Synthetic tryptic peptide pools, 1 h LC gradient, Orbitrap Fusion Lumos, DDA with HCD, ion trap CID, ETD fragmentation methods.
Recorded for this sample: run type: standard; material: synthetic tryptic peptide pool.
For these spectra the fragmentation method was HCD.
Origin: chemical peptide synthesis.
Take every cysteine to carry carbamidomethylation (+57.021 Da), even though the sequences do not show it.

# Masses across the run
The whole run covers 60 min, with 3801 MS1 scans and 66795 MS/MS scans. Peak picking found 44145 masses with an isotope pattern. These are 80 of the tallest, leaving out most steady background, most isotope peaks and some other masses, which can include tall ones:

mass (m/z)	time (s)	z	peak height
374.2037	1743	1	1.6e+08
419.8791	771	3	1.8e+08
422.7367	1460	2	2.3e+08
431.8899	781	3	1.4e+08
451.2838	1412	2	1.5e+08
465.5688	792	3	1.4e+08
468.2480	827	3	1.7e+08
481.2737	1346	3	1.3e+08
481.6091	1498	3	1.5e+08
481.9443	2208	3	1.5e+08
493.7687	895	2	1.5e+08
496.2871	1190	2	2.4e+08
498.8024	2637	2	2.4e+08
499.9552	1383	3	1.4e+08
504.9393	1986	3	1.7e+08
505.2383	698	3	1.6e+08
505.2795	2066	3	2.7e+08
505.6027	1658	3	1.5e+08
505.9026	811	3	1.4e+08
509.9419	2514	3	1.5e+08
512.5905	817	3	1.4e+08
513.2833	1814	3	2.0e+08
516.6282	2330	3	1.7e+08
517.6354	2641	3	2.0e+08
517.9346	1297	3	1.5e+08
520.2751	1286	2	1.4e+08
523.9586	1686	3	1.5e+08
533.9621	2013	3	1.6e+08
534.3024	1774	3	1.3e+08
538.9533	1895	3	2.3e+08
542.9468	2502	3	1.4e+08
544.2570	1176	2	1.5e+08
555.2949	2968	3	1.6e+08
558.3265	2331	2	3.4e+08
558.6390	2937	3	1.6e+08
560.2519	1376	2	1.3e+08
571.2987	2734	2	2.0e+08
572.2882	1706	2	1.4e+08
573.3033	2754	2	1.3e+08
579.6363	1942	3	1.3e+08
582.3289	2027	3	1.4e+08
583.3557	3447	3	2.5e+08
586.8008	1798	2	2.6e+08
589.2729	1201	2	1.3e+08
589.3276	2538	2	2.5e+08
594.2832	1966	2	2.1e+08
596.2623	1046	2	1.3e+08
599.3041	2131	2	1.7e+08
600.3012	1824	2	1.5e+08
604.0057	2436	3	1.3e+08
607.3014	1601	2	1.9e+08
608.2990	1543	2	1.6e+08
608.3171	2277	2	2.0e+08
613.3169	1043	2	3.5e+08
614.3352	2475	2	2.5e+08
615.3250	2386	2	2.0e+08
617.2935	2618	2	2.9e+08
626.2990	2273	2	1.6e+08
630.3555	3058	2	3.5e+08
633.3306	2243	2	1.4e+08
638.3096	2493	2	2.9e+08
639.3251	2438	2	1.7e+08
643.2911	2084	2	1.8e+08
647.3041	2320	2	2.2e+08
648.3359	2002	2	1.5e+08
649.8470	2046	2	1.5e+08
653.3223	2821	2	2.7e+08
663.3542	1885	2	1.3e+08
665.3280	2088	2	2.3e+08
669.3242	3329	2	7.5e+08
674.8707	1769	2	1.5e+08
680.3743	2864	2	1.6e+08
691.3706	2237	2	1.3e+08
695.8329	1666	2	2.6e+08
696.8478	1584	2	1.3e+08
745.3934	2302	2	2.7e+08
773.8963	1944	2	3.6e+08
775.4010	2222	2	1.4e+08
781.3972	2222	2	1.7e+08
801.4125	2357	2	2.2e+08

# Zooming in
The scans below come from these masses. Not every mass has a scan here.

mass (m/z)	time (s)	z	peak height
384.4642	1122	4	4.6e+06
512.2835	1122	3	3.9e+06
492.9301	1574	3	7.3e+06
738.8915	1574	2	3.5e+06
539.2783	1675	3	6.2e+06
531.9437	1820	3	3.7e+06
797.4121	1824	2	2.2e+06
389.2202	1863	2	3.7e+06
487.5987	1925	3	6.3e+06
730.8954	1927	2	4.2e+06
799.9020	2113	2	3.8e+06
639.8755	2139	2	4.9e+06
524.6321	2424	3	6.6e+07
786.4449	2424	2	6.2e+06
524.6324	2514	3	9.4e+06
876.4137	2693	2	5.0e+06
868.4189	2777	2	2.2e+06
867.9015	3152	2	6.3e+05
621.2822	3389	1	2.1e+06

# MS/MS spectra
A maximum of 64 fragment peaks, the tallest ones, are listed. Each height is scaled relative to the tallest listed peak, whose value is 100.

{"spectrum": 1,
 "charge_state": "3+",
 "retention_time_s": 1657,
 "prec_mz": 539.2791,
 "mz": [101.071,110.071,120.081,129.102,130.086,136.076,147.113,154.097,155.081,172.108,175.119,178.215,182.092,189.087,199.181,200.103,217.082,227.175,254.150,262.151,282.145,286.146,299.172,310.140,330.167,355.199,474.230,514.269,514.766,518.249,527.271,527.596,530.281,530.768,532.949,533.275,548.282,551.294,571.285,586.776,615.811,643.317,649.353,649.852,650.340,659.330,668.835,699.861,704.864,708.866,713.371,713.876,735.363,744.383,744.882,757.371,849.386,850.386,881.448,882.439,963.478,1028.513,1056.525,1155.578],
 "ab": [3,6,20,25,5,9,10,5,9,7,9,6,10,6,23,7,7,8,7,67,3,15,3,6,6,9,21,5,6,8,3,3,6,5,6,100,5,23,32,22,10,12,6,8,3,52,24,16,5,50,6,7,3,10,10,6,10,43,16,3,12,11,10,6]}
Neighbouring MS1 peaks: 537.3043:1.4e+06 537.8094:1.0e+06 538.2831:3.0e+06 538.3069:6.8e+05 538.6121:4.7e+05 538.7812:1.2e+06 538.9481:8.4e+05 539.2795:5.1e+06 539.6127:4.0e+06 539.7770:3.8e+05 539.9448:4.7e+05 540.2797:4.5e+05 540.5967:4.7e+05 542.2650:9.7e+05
Possible sequences: {"QAVSELRNFPPDSR": 0.99}
Fragment assignments:
* 175.12 = y1
* 262.15 = y2
* 474.23 = y4
* 571.29 = y5
* 286.15 = y5²⁺
* 551.29 = y9²⁺
* 615.81 = y10²⁺
* 659.33 = y11²⁺
* 708.87 = y12²⁺
* 744.38 = y13²⁺
* 200.10 = b2
* 299.17 = b3
* 699.86 = y12-H2O²⁺
* 182.09 = b2-H2O
* 282.15 = b3-NH3
* 881.45 = b8-NH3
* 1028.51 = b9-NH3
* 514.27 = b9-H2O²⁺
* 514.77 = b9-NH3²⁺
* 668.84 = b12-H2O²⁺
* 101.07 = a1
* 172.11 = a2
* 533.28 = precursor-H2O³⁺
* 189.09 = internal SE-CO
* 217.08 = internal SE
* 310.14 = internal PPD
* 330.17 = internal SEL
* 120.08 = imm F
* 744.88 = y13²⁺ isotope
* 882.44 = b8-NH3 isotope

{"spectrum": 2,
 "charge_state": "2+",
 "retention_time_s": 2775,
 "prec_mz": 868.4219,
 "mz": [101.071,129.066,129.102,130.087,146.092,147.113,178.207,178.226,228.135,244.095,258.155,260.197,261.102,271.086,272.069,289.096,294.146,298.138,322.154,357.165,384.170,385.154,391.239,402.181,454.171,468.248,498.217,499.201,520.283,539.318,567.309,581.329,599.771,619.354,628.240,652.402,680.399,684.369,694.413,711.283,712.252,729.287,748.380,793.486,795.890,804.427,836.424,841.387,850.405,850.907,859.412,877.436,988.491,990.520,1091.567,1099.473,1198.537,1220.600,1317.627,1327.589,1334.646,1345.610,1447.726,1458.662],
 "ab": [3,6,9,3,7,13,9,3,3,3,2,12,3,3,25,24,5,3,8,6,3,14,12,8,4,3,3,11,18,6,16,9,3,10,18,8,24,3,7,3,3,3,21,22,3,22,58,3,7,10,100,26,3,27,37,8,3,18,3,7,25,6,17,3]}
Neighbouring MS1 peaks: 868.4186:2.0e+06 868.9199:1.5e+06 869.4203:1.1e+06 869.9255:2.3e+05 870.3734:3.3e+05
Possible sequences: {"QCLNETLEEVEMLK": 0.90}
Fragment assignments:
* 147.11 = y1
* 260.20 = y2
* 391.24 = y3
* 520.28 = y4
* 619.35 = y5
* 748.38 = y6
* 877.44 = y7
* 990.52 = y8
* 1091.57 = y9
* 1220.60 = y10
* 1334.65 = y11
* 1447.73 = y12
* 289.10 = b2
* 402.18 = b3
* 859.41 = b7
* 1345.61 = b11
* 129.10 = y1-H2O
* 130.09 = y1-NH3
* 1317.63 = y11-NH3
* 795.89 = y13-NH3²⁺
* 271.09 = b2-H2O
* 272.07 = b2-NH3
* 384.17 = b3-H2O
* 385.15 = b3-NH3
* 498.22 = b4-H2O
* 499.20 = b4-NH3
* 628.24 = b5-NH3
* 729.29 = b6-NH3
* 841.39 = b7-H2O
* 1099.47 = b9-H2O
* 1198.54 = b10-H2O
* 1327.59 = b11-H2O
* 101.07 = a1
* 261.10 = a2
* 228.14 = internal LN
* 244.10 = internal NE

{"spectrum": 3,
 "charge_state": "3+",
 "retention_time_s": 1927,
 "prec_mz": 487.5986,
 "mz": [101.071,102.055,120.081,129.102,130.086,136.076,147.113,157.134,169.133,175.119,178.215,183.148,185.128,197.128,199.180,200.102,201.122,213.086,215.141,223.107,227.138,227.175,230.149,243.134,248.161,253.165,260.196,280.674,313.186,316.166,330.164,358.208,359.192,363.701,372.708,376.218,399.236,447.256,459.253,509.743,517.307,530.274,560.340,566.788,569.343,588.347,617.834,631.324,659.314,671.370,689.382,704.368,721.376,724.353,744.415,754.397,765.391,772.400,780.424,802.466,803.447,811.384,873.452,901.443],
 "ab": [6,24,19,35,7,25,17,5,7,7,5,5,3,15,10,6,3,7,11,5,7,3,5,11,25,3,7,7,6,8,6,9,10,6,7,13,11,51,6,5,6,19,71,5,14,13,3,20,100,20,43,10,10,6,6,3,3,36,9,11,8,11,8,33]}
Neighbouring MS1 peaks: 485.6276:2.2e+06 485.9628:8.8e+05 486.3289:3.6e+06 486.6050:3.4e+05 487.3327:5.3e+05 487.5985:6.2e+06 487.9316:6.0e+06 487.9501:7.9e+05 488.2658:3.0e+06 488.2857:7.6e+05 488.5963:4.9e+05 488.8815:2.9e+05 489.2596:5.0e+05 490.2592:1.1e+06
Possible sequences: {"LREMELELAQTK": 0.99}
Fragment assignments:
* 147.11 = y1
* 248.16 = y2
* 376.22 = y3
* 447.26 = y4
* 560.34 = y5
* 280.67 = y5²⁺
* 689.38 = y6
* 802.47 = y7
* 399.24 = b3
* 530.27 = b4
* 659.31 = b5
* 330.16 = b5²⁺
* 772.40 = b6
* 901.44 = b7
* 129.10 = y1-H2O
* 130.09 = y1-NH3
* 230.15 = y2-H2O
* 358.21 = y3-H2O
* 359.19 = y3-NH3
* 671.37 = y6-H2O
* 253.17 = b2-NH3
* 754.40 = b6-H2O
* 631.32 = a5
* 744.42 = a6
* 873.45 = a7
* 157.13 = internal LA-CO
* 185.13 = internal LA
* 200.10 = internal AQ
* 215.14 = internal EL-CO
* 243.13 = internal EL
* 313.19 = internal LAQ
* 101.07 = imm Q
* 102.06 = imm E

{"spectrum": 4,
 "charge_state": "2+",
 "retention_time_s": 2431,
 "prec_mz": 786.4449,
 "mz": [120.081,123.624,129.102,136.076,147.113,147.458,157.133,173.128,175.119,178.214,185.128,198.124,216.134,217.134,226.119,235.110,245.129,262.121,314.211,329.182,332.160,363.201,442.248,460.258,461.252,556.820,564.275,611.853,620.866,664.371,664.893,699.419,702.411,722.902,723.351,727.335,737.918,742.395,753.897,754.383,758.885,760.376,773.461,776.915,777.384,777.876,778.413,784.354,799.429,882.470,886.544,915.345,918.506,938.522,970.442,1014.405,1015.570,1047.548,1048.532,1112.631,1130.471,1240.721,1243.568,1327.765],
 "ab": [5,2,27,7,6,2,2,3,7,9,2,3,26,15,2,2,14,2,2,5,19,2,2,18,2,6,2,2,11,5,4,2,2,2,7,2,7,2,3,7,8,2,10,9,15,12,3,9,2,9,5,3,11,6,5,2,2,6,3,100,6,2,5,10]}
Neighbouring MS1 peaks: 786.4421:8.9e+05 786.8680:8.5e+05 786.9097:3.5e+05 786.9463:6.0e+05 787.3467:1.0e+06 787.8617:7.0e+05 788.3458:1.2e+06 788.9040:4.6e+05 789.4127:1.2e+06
Possible sequences: {"PFSKPEIALTEALR": 0.99}
Fragment assignments:
* 175.12 = y1
* 702.41 = y6
* 773.46 = y7
* 886.54 = y8
* 1015.57 = y9
* 1112.63 = y10
* 556.82 = y10²⁺
* 1240.72 = y11
* 620.87 = y11²⁺
* 1327.77 = y12
* 664.37 = y12²⁺
* 737.92 = y13²⁺
* 245.13 = b2
* 332.16 = b3
* 460.26 = b4
* 799.43 = b7
* 611.85 = y11-H2O²⁺
* 442.25 = b4-H2O
* 217.13 = a2
* 157.13 = internal IA-CO
* 185.13 = internal IA
* 198.12 = internal SK-H2O
* 216.13 = internal SK
* 235.11 = internal FS
* 363.20 = internal FSK
* 120.08 = imm F

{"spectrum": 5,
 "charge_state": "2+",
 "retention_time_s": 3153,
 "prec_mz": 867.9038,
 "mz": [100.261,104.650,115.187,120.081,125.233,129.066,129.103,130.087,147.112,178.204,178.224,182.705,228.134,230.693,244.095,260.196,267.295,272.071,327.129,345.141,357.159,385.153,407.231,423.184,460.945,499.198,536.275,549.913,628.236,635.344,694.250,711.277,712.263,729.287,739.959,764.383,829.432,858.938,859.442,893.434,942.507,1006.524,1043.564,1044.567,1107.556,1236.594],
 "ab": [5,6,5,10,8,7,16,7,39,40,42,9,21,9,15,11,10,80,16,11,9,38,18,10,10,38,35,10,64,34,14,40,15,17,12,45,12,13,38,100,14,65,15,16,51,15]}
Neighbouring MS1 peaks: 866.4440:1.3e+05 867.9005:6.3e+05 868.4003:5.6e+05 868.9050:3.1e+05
Possible sequences: {"(pyro)-QCLNETLEEVEM(ox)LK": 0.99}
Fragment assignments:
* 147.11 = y1
* 260.20 = y2
* 407.23 = y3
* 536.28 = y4
* 635.34 = y5
* 764.38 = y6
* 893.43 = y7
* 1006.52 = y8
* 1107.56 = y9
* 1236.59 = y10
* 272.07 = b2
* 385.15 = b3
* 499.20 = b4
* 628.24 = b5
* 729.29 = b6
* 129.10 = y1-H2O
* 130.09 = y1-NH3
* 829.43 = y7-CH4SO
* 942.51 = y8-CH4SO
* 1043.56 = y9-CH4SO
* 711.28 = b6-H2O
* 712.26 = b6-NH3
* 357.16 = a3
* 228.13 = internal LN
* 244.10 = internal NE
* 327.13 = internal NET-H2O
* 345.14 = internal NET
* 1044.57 = y9-CH4SO isotope

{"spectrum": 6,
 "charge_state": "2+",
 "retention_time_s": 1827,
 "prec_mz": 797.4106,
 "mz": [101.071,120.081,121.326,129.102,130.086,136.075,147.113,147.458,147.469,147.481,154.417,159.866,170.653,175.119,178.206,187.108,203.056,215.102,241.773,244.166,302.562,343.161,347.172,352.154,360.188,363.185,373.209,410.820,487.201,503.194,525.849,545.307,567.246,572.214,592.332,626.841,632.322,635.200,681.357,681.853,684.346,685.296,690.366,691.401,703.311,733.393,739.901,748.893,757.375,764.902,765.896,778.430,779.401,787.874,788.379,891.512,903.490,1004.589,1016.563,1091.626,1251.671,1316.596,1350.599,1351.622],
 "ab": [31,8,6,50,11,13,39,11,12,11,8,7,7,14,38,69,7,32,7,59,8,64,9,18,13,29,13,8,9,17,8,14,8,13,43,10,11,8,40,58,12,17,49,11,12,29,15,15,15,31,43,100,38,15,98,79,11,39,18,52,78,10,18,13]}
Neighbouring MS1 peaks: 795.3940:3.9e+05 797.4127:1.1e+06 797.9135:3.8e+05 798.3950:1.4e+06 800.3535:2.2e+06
Possible sequences: {"DVQCSIISVTKTDK": 0.99}
Fragment assignments:
* 147.11 = y1
* 363.19 = y3
* 592.33 = y5
* 691.40 = y6
* 778.43 = y7
* 891.51 = y8
* 1004.59 = y9
* 1091.63 = y10
* 1251.67 = y11
* 690.37 = y12²⁺
* 739.90 = y13²⁺
* 215.10 = b2
* 343.16 = b3
* 503.19 = b4
* 703.31 = b6
* 129.10 = y1-H2O
* 130.09 = y1-NH3
* 681.36 = y12-H2O²⁺
* 681.85 = y12-NH3²⁺
* 572.21 = b5-H2O
* 685.30 = b6-H2O
* 187.11 = a2
* 101.07 = imm Q

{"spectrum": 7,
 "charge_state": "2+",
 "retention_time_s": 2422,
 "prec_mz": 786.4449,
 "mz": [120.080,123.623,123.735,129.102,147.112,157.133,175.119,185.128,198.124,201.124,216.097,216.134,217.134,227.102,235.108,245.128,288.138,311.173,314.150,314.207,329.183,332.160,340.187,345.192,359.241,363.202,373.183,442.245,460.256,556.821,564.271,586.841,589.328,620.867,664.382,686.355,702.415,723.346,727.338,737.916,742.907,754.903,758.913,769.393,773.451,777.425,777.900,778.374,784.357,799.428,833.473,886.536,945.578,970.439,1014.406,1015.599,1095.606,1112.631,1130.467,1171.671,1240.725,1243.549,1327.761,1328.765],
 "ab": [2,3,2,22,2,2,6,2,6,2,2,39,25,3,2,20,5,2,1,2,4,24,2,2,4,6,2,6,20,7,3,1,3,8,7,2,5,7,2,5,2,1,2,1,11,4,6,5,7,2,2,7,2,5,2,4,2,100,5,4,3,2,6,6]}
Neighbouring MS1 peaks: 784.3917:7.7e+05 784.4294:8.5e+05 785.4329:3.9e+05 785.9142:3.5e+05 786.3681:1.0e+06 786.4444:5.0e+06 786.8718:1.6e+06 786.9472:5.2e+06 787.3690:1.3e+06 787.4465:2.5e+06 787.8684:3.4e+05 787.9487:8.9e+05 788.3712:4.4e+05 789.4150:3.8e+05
The same precursor as scan 4 and at about the same time. Shared peaks include that scan's y8, y10, y10²⁺, y11, y11²⁺, y12, y12²⁺ and y13²⁺.
Possible sequences: {"PFSKPEIALTEALR": 0.99}
Fragment assignments:
* 175.12 = y1
* 359.24 = y3
* 589.33 = y5
* 702.42 = y6
* 773.45 = y7
* 886.54 = y8
* 1112.63 = y10
* 556.82 = y10²⁺
* 1240.73 = y11
* 620.87 = y11²⁺
* 1327.76 = y12
* 664.38 = y12²⁺
* 737.92 = y13²⁺
* 245.13 = b2
* 332.16 = b3
* 460.26 = b4
* 686.36 = b6
* 799.43 = b7
* 1095.61 = y10-NH3
* 314.15 = b3-H2O
* 442.25 = b4-H2O
* 217.13 = a2
* 157.13 = internal IA-CO
* 185.13 = internal IA
* 198.12 = internal SK-H2O
* 216.13 = internal SK
* 227.10 = internal PE
* 235.11 = internal FS
* 340.19 = internal PEI
* 345.19 = internal FSK-H2O
* 363.20 = internal FSK
* 120.08 = imm F
* 1328.77 = y12 isotope

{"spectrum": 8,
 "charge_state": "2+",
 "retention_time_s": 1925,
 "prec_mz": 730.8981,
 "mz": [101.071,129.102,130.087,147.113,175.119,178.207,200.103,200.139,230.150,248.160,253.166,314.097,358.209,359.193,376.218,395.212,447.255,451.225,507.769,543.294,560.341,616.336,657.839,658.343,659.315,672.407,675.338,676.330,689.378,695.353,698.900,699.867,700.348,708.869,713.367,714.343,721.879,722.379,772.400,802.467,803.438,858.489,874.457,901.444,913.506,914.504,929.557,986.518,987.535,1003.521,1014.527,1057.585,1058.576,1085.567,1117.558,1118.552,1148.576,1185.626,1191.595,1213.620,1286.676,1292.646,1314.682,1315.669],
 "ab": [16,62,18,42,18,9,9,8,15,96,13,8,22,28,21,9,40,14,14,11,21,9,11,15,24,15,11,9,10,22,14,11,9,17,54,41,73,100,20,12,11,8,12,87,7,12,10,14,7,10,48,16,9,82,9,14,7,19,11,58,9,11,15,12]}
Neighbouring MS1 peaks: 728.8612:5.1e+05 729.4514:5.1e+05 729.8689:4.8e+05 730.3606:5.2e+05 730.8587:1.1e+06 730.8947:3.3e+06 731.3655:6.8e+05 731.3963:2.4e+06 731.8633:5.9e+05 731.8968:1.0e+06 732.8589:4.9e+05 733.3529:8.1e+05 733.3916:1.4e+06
The same neutral mass as scan 3, at another charge and at about the same time. Shared peaks include that scan's b7, y1, y2, y3, y4, y5, y6 and y7.
Possible sequences: {"LREMELELAQTK": 0.90}
Fragment assignments:
* 147.11 = y1
* 248.16 = y2
* 376.22 = y3
* 447.26 = y4
* 560.34 = y5
* 689.38 = y6
* 802.47 = y7
* 1191.60 = y10
* 659.32 = b5
* 772.40 = b6
* 901.44 = b7
* 451.23 = b7²⁺
* 1014.53 = b8
* 507.77 = b8²⁺
* 1085.57 = b9
* 543.29 = b9²⁺
* 1213.62 = b10
* 1314.68 = b11
* 657.84 = b11²⁺
* 129.10 = y1-H2O
* 130.09 = y1-NH3
* 230.15 = y2-H2O
* 358.21 = y3-H2O
* 359.19 = y3-NH3
* 913.51 = y8-H2O
* 253.17 = b2-NH3
* 1185.63 = a10
* 1286.68 = a11
* 721.88 = precursor-H2O²⁺
* 722.38 = precursor-NH3²⁺
* 200.10 = internal AQ
* 101.07 = imm Q
* 658.34 = b11²⁺ isotope
* 1315.67 = b11 isotope

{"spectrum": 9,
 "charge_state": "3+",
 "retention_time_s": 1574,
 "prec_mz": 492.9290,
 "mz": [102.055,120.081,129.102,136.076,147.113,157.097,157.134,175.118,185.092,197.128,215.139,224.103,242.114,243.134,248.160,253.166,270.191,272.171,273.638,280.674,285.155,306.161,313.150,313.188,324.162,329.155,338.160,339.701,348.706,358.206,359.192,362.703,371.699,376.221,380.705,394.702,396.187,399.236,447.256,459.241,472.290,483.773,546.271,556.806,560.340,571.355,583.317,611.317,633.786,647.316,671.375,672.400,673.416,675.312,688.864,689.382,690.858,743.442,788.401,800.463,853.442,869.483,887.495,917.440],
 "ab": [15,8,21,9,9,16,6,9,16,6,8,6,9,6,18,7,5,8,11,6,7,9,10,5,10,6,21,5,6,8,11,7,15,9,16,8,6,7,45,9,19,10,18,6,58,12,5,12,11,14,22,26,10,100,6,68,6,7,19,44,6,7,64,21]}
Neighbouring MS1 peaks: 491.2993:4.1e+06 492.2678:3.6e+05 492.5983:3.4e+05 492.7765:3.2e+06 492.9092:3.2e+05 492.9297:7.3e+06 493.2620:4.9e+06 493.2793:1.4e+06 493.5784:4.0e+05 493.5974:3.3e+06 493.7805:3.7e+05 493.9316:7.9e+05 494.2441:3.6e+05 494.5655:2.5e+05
Compared with scan 8, this peptide measures about 15.98 Da heavier. The peaks in common include that scan's y1, y2, y3, y4, y5 and y6. Shifted by that mass: that scan's b5 to 675.31, b6 to 788.40, b7 to 917.44.
Possible sequences: {"LREM(ox)ELELAQTK": 0.99}
Fragment assignments:
* 147.11 = y1
* 248.16 = y2
* 376.22 = y3
* 447.26 = y4
* 560.34 = y5
* 280.67 = y5²⁺
* 689.38 = y6
* 270.19 = b2
* 399.24 = b3
* 546.27 = b4
* 273.64 = b4²⁺
* 675.31 = b5
* 338.16 = b5²⁺
* 788.40 = b6
* 394.70 = b6²⁺
* 917.44 = b7
* 129.10 = y1-H2O
* 358.21 = y3-H2O
* 359.19 = y3-NH3
* 671.38 = y6-H2O
* 253.17 = b2-NH3
* 611.32 = b5-CH4SO
* 329.16 = b5-H2O²⁺
* 853.44 = b7-CH4SO
* 647.32 = a5
* 215.14 = internal EL-CO
* 243.13 = internal EL
* 313.19 = internal LAQ
* 102.06 = imm E

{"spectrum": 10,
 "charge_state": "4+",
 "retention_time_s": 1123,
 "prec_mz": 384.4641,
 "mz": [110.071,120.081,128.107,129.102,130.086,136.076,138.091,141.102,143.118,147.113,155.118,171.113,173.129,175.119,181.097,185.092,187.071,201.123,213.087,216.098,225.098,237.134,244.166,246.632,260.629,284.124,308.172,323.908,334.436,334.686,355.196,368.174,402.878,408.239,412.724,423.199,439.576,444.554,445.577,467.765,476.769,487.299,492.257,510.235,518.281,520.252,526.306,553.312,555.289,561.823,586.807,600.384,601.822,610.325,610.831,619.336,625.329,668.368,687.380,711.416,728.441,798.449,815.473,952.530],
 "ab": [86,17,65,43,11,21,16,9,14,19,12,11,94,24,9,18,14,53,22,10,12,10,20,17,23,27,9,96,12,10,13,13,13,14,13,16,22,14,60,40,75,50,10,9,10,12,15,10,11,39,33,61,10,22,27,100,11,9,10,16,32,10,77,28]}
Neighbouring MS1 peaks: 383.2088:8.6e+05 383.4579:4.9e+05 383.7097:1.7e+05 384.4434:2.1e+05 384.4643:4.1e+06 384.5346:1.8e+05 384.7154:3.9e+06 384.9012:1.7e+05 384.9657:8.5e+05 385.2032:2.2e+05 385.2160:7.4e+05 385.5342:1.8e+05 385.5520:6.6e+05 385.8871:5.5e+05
Possible sequences: {"VTPDAVHSQLSRPK": 0.99}
Fragment assignments:
* 147.11 = y1
* 244.17 = y2
* 487.30 = y4
* 600.38 = y5
* 728.44 = y6
* 815.47 = y7
* 408.24 = y7²⁺
* 952.53 = y8
* 476.77 = y8²⁺
* 526.31 = y9²⁺
* 561.82 = y10²⁺
* 619.34 = y11²⁺
* 445.58 = y12³⁺
* 334.44 = y12⁴⁺
* 201.12 = b2
* 129.10 = y1-H2O
* 130.09 = y1-NH3
* 711.42 = y6-NH3
* 798.45 = y7-NH3
* 467.77 = y8-H2O²⁺
* 553.31 = y10-NH3²⁺
* 610.33 = y11-H2O²⁺
* 173.13 = a2
* 143.12 = internal AV-CO
* 171.11 = internal AV
* 185.09 = internal PD-CO
* 187.07 = internal DA
* 213.09 = internal PD
* 216.10 = internal SQ
* 225.10 = internal HS
* 237.13 = internal VH
* 284.12 = internal PDA
* 308.17 = internal AVH
* 423.20 = internal DAVH
* 520.25 = internal PDAVH
* 110.07 = imm H
* 334.69 = y12⁴⁺ isotope
* 610.83 = y11-H2O²⁺ isotope

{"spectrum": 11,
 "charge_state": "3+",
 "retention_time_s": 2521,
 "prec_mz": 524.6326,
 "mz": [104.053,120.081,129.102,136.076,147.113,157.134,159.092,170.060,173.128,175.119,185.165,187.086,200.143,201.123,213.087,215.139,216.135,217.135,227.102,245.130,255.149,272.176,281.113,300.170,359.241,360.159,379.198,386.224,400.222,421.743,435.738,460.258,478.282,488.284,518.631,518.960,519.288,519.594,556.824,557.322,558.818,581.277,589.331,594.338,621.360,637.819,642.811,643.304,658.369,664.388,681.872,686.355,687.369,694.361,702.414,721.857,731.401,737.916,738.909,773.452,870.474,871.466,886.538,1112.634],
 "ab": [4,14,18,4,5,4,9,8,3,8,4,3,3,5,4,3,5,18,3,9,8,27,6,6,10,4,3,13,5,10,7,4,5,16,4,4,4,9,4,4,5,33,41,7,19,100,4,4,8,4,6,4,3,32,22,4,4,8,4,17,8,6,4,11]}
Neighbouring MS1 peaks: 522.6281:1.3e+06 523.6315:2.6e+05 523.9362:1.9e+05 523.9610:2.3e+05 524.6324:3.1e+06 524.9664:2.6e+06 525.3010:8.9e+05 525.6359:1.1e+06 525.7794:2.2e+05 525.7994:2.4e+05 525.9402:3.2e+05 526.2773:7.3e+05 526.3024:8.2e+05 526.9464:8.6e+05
The same neutral mass as scan 4, in a different charge state. Recurring here: that scan's b4, y1, y6, y7, y8, y10, y10²⁺ and y13²⁺.
Possible sequences: {"PFSKPEIALTEALR": 0.99}
Fragment assignments:
* 175.12 = y1
* 359.24 = y3
* 488.28 = y4
* 589.33 = y5
* 702.41 = y6
* 773.45 = y7
* 886.54 = y8
* 1112.63 = y10
* 556.82 = y10²⁺
* 664.39 = y12²⁺
* 737.92 = y13²⁺
* 245.13 = b2
* 460.26 = b4
* 686.36 = b6
* 400.22 = b7²⁺
* 870.47 = b8
* 435.74 = b8²⁺
* 217.14 = a2
* 518.63 = precursor-H2O³⁺
* 518.96 = precursor-NH3³⁺
* 120.08 = imm F
* 519.29 = precursor-NH3³⁺ isotope
* 557.32 = y10²⁺ isotope
* 687.37 = b6 isotope
* 871.47 = b8 isotope

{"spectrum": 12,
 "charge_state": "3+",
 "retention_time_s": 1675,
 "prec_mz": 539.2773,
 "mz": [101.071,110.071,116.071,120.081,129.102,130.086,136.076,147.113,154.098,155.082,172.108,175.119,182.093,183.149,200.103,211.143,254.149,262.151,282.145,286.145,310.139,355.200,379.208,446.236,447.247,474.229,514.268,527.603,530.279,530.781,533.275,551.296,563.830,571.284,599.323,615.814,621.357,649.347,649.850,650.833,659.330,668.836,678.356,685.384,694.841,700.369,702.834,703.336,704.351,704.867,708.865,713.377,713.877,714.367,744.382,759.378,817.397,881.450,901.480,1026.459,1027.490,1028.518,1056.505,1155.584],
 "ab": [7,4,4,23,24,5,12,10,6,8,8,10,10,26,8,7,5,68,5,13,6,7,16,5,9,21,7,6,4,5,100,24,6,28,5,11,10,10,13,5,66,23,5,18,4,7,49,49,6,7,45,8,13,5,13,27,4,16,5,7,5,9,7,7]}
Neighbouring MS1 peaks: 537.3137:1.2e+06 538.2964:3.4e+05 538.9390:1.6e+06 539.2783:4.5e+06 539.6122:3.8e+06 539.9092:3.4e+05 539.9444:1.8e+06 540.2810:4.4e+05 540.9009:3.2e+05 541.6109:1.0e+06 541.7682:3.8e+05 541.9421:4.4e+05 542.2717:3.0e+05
The same precursor as scan 1 and at about the same time. The peaks in common include that scan's y4, y5, y5²⁺, y9²⁺, y10²⁺, y11²⁺, y12²⁺ and y13²⁺.
Possible sequences: {"QAVSELRNFPPDSR": 0.99}
Fragment assignments:
* 175.12 = y1
* 262.15 = y2
* 474.23 = y4
* 571.28 = y5
* 286.15 = y5²⁺
* 551.30 = y9²⁺
* 615.81 = y10²⁺
* 659.33 = y11²⁺
* 708.87 = y12²⁺
* 744.38 = y13²⁺
* 200.10 = b2
* 182.09 = b2-H2O
* 282.15 = b3-NH3
* 881.45 = b8-NH3
* 1028.52 = b9-NH3
* 514.27 = b9-H2O²⁺
* 668.84 = b12-H2O²⁺
* 101.07 = a1
* 172.11 = a2
* 533.28 = precursor-H2O³⁺
* 310.14 = internal PPD
* 120.08 = imm F

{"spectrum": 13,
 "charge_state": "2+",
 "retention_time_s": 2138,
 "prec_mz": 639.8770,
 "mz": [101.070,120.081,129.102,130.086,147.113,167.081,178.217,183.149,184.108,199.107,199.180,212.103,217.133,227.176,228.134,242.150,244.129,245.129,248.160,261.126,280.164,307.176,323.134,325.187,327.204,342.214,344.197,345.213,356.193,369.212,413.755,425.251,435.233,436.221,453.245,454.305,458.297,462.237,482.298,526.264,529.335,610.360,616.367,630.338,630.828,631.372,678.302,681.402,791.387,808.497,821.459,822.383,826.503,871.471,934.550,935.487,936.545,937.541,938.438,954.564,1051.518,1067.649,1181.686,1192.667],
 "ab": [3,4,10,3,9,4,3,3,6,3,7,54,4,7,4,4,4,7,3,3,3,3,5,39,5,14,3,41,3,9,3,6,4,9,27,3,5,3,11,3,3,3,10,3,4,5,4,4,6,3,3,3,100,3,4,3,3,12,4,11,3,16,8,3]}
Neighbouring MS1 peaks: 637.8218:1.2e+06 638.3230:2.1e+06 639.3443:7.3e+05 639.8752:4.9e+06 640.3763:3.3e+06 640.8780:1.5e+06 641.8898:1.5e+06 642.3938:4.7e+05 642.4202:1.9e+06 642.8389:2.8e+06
Possible sequences: {"PNLQPISALPTK": 0.99}
Fragment assignments:
* 147.11 = y1
* 248.16 = y2
* 345.21 = y3
* 458.30 = y4
* 529.34 = y5
* 616.37 = y6
* 826.50 = y8
* 413.76 = y8²⁺
* 954.56 = y9
* 1067.65 = y10
* 1181.69 = y11
* 212.10 = b2
* 325.19 = b3
* 453.25 = b4
* 821.46 = b8
* 129.10 = y1-H2O
* 130.09 = y1-NH3
* 327.20 = y3-H2O
* 808.50 = y8-H2O
* 936.55 = y9-H2O
* 937.54 = y9-NH3
* 307.18 = b3-H2O
* 435.23 = b4-H2O
* 436.22 = b4-NH3
* 184.11 = a2
* 425.25 = a4
* 199.11 = internal PT
* 228.13 = internal NL
* 242.15 = internal LQ
* 356.19 = internal NLQ
* 369.21 = internal PISA
* 482.30 = internal PISAL
* 101.07 = imm Q

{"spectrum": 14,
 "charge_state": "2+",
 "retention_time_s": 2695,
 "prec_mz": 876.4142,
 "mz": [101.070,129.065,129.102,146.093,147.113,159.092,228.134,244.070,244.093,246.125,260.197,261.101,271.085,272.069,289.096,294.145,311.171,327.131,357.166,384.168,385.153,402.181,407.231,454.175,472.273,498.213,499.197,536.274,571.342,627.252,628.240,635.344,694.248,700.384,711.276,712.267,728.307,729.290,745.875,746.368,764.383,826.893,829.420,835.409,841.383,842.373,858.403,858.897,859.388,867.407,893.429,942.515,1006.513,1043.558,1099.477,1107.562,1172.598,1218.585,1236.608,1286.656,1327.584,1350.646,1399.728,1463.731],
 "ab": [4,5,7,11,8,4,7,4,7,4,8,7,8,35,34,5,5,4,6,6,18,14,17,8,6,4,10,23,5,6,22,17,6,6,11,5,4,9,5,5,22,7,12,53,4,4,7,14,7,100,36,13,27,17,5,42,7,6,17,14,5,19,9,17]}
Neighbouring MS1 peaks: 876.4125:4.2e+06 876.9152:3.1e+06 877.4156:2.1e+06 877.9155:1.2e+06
Compared with scan 2, this peptide measures about 15.98 Da heavier. The peaks in common include that scan's b2, b3, y1 and y2. Moved by the same mass: scan 2's y3 to 407.23, y4 to 536.27, y5 to 635.34, y7 to 893.43, y8 to 1006.51.
Possible sequences: {"QCLNETLEEVEM(ox)LK": 0.99}
Fragment assignments:
* 147.11 = y1
* 260.20 = y2
* 407.23 = y3
* 536.27 = y4
* 635.34 = y5
* 764.38 = y6
* 893.43 = y7
* 1006.51 = y8
* 1107.56 = y9
* 1236.61 = y10
* 1350.65 = y11
* 1463.73 = y12
* 289.10 = b2
* 402.18 = b3
* 129.10 = y1-H2O
* 472.27 = y4-CH4SO
* 571.34 = y5-CH4SO
* 700.38 = y6-CH4SO
* 829.42 = y7-CH4SO
* 942.52 = y8-CH4SO
* 1043.56 = y9-CH4SO
* 1172.60 = y10-CH4SO
* 1218.59 = y10-H2O
* 1286.66 = y11-CH4SO
* 1399.73 = y12-CH4SO
* 271.09 = b2-H2O
* 272.07 = b2-NH3
* 384.17 = b3-H2O
* 385.15 = b3-NH3
* 498.21 = b4-H2O
* 499.20 = b4-NH3
* 627.25 = b5-H2O
* 628.24 = b5-NH3
* 728.31 = b6-H2O
* 729.29 = b6-NH3
* 841.38 = b7-H2O
* 842.37 = b7-NH3
* 1099.48 = b9-H2O
* 1327.58 = b11-H2O
* 101.07 = a1
* 261.10 = a2
* 867.41 = precursor-H2O²⁺
* 228.13 = internal LN
* 244.09 = internal NE

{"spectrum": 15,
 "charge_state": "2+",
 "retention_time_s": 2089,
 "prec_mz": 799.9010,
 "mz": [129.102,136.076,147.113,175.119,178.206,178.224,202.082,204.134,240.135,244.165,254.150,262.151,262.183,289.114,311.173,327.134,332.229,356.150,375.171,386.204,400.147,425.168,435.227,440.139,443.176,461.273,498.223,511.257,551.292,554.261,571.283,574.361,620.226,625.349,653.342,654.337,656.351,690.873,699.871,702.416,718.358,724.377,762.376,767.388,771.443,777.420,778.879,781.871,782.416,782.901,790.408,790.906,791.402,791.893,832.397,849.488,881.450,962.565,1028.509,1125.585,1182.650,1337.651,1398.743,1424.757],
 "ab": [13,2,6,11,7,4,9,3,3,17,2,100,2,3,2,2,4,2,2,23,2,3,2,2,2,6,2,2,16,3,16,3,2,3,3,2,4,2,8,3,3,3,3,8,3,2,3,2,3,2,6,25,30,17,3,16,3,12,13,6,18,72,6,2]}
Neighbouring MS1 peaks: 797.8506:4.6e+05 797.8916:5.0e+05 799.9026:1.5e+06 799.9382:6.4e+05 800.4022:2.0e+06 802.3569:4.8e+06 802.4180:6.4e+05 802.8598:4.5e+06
Against scan 12, the neutral mass is about 17.02 Da lighter. Recurring here: scan 12's y1, y2, y5 and y9²⁺.
Possible sequences: {"(pyro)-QAVSELRNFPPDSR": 0.99}
Fragment assignments:
* 175.12 = y1
* 262.15 = y2
* 571.28 = y5
* 718.36 = y6
* 832.40 = y7
* 551.29 = y9²⁺
* 498.22 = b5
* 881.45 = b8
* 1028.51 = b9
* 1125.59 = b10
* 1337.65 = b12
* 554.26 = y5-NH3
* 699.87 = y12-H2O²⁺
* 254.15 = a3
* 790.91 = precursor-H2O²⁺
* 791.40 = precursor-H2O²⁺ isotope
* 791.89 = precursor-H2O²⁺ 2nd isotope
Probable second peptide in the scan: SNSEGYLFQLEKGK, 2+, precursor 800.40. Ions: y1 147.11, b2 202.08, y2 204.13, b3 289.11, y3 332.23, y4 461.27, y5 574.36, y6 702.42, y7 849.49, y8 962.57, y10 1182.65, y12 1398.74

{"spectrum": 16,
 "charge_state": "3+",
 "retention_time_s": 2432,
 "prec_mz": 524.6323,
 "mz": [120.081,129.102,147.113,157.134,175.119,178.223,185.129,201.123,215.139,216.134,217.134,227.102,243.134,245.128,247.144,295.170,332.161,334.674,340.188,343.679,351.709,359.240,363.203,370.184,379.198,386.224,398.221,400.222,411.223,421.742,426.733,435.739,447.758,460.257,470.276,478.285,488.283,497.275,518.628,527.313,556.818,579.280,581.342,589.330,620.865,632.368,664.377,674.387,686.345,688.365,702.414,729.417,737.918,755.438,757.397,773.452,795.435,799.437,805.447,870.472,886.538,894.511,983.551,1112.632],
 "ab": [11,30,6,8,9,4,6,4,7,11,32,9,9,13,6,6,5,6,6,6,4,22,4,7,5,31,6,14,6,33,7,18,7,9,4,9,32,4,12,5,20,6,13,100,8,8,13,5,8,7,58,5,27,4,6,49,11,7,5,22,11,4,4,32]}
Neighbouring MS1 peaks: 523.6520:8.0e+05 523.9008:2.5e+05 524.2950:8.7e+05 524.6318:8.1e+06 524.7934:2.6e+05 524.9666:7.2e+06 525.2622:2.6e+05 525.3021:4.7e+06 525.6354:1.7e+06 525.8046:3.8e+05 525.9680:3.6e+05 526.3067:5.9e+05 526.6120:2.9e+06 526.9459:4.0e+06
Same neutral mass as scan 4, at another charge and at about the same time. Recurring here: that scan's y6, y7, y8, y10, y10²⁺, y11²⁺, y12²⁺ and y13²⁺.
Possible sequences: {"PFSKPEIALTEALR": 0.99}
Fragment assignments:
* 175.12 = y1
* 359.24 = y3
* 488.28 = y4
* 589.33 = y5
* 295.17 = y5²⁺
* 702.41 = y6
* 351.71 = y6²⁺
* 773.45 = y7
* 886.54 = y8
* 1112.63 = y10
* 556.82 = y10²⁺
* 620.87 = y11²⁺
* 664.38 = y12²⁺
* 737.92 = y13²⁺
* 245.13 = b2
* 332.16 = b3
* 460.26 = b4
* 686.35 = b6
* 343.68 = b6²⁺
* 799.44 = b7
* 400.22 = b7²⁺
* 870.47 = b8
* 435.74 = b8²⁺
* 983.55 = b9
* 470.28 = y4-H2O
* 755.44 = y7-H2O
* 334.67 = b6-H2O²⁺
* 426.73 = b8-H2O²⁺
* 217.13 = a2
* 518.63 = precursor-H2O³⁺
* 157.13 = internal IA-CO
* 185.13 = internal IA
* 215.14 = internal LT
* 216.13 = internal SK
* 227.10 = internal PE
* 243.13 = internal EI
* 340.19 = internal PEI
* 363.20 = internal FSK
* 411.22 = internal PEIA
* 120.08 = imm F

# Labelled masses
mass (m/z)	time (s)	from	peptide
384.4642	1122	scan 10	VTPDAVHSQLSRPK
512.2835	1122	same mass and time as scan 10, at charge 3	VTPDAVHSQLSRPK
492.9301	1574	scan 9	LREM(ox)ELELAQTK
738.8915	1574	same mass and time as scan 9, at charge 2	LREM(ox)ELELAQTK
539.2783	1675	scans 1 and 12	QAVSELRNFPPDSR
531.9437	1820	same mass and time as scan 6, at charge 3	DVQCSIISVTKTDK
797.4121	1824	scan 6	DVQCSIISVTKTDK
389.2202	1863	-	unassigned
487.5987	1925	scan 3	LREMELELAQTK
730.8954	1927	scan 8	LREMELELAQTK
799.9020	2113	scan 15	(pyro)-QAVSELRNFPPDSR
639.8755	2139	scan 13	PNLQPISALPTK
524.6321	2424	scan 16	PFSKPEIALTEALR
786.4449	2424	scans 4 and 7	PFSKPEIALTEALR
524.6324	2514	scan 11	PFSKPEIALTEALR
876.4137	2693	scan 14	QCLNETLEEVEM(ox)LK
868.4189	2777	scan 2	QCLNETLEEVEMLK
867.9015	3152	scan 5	(pyro)-QCLNETLEEVEM(ox)LK
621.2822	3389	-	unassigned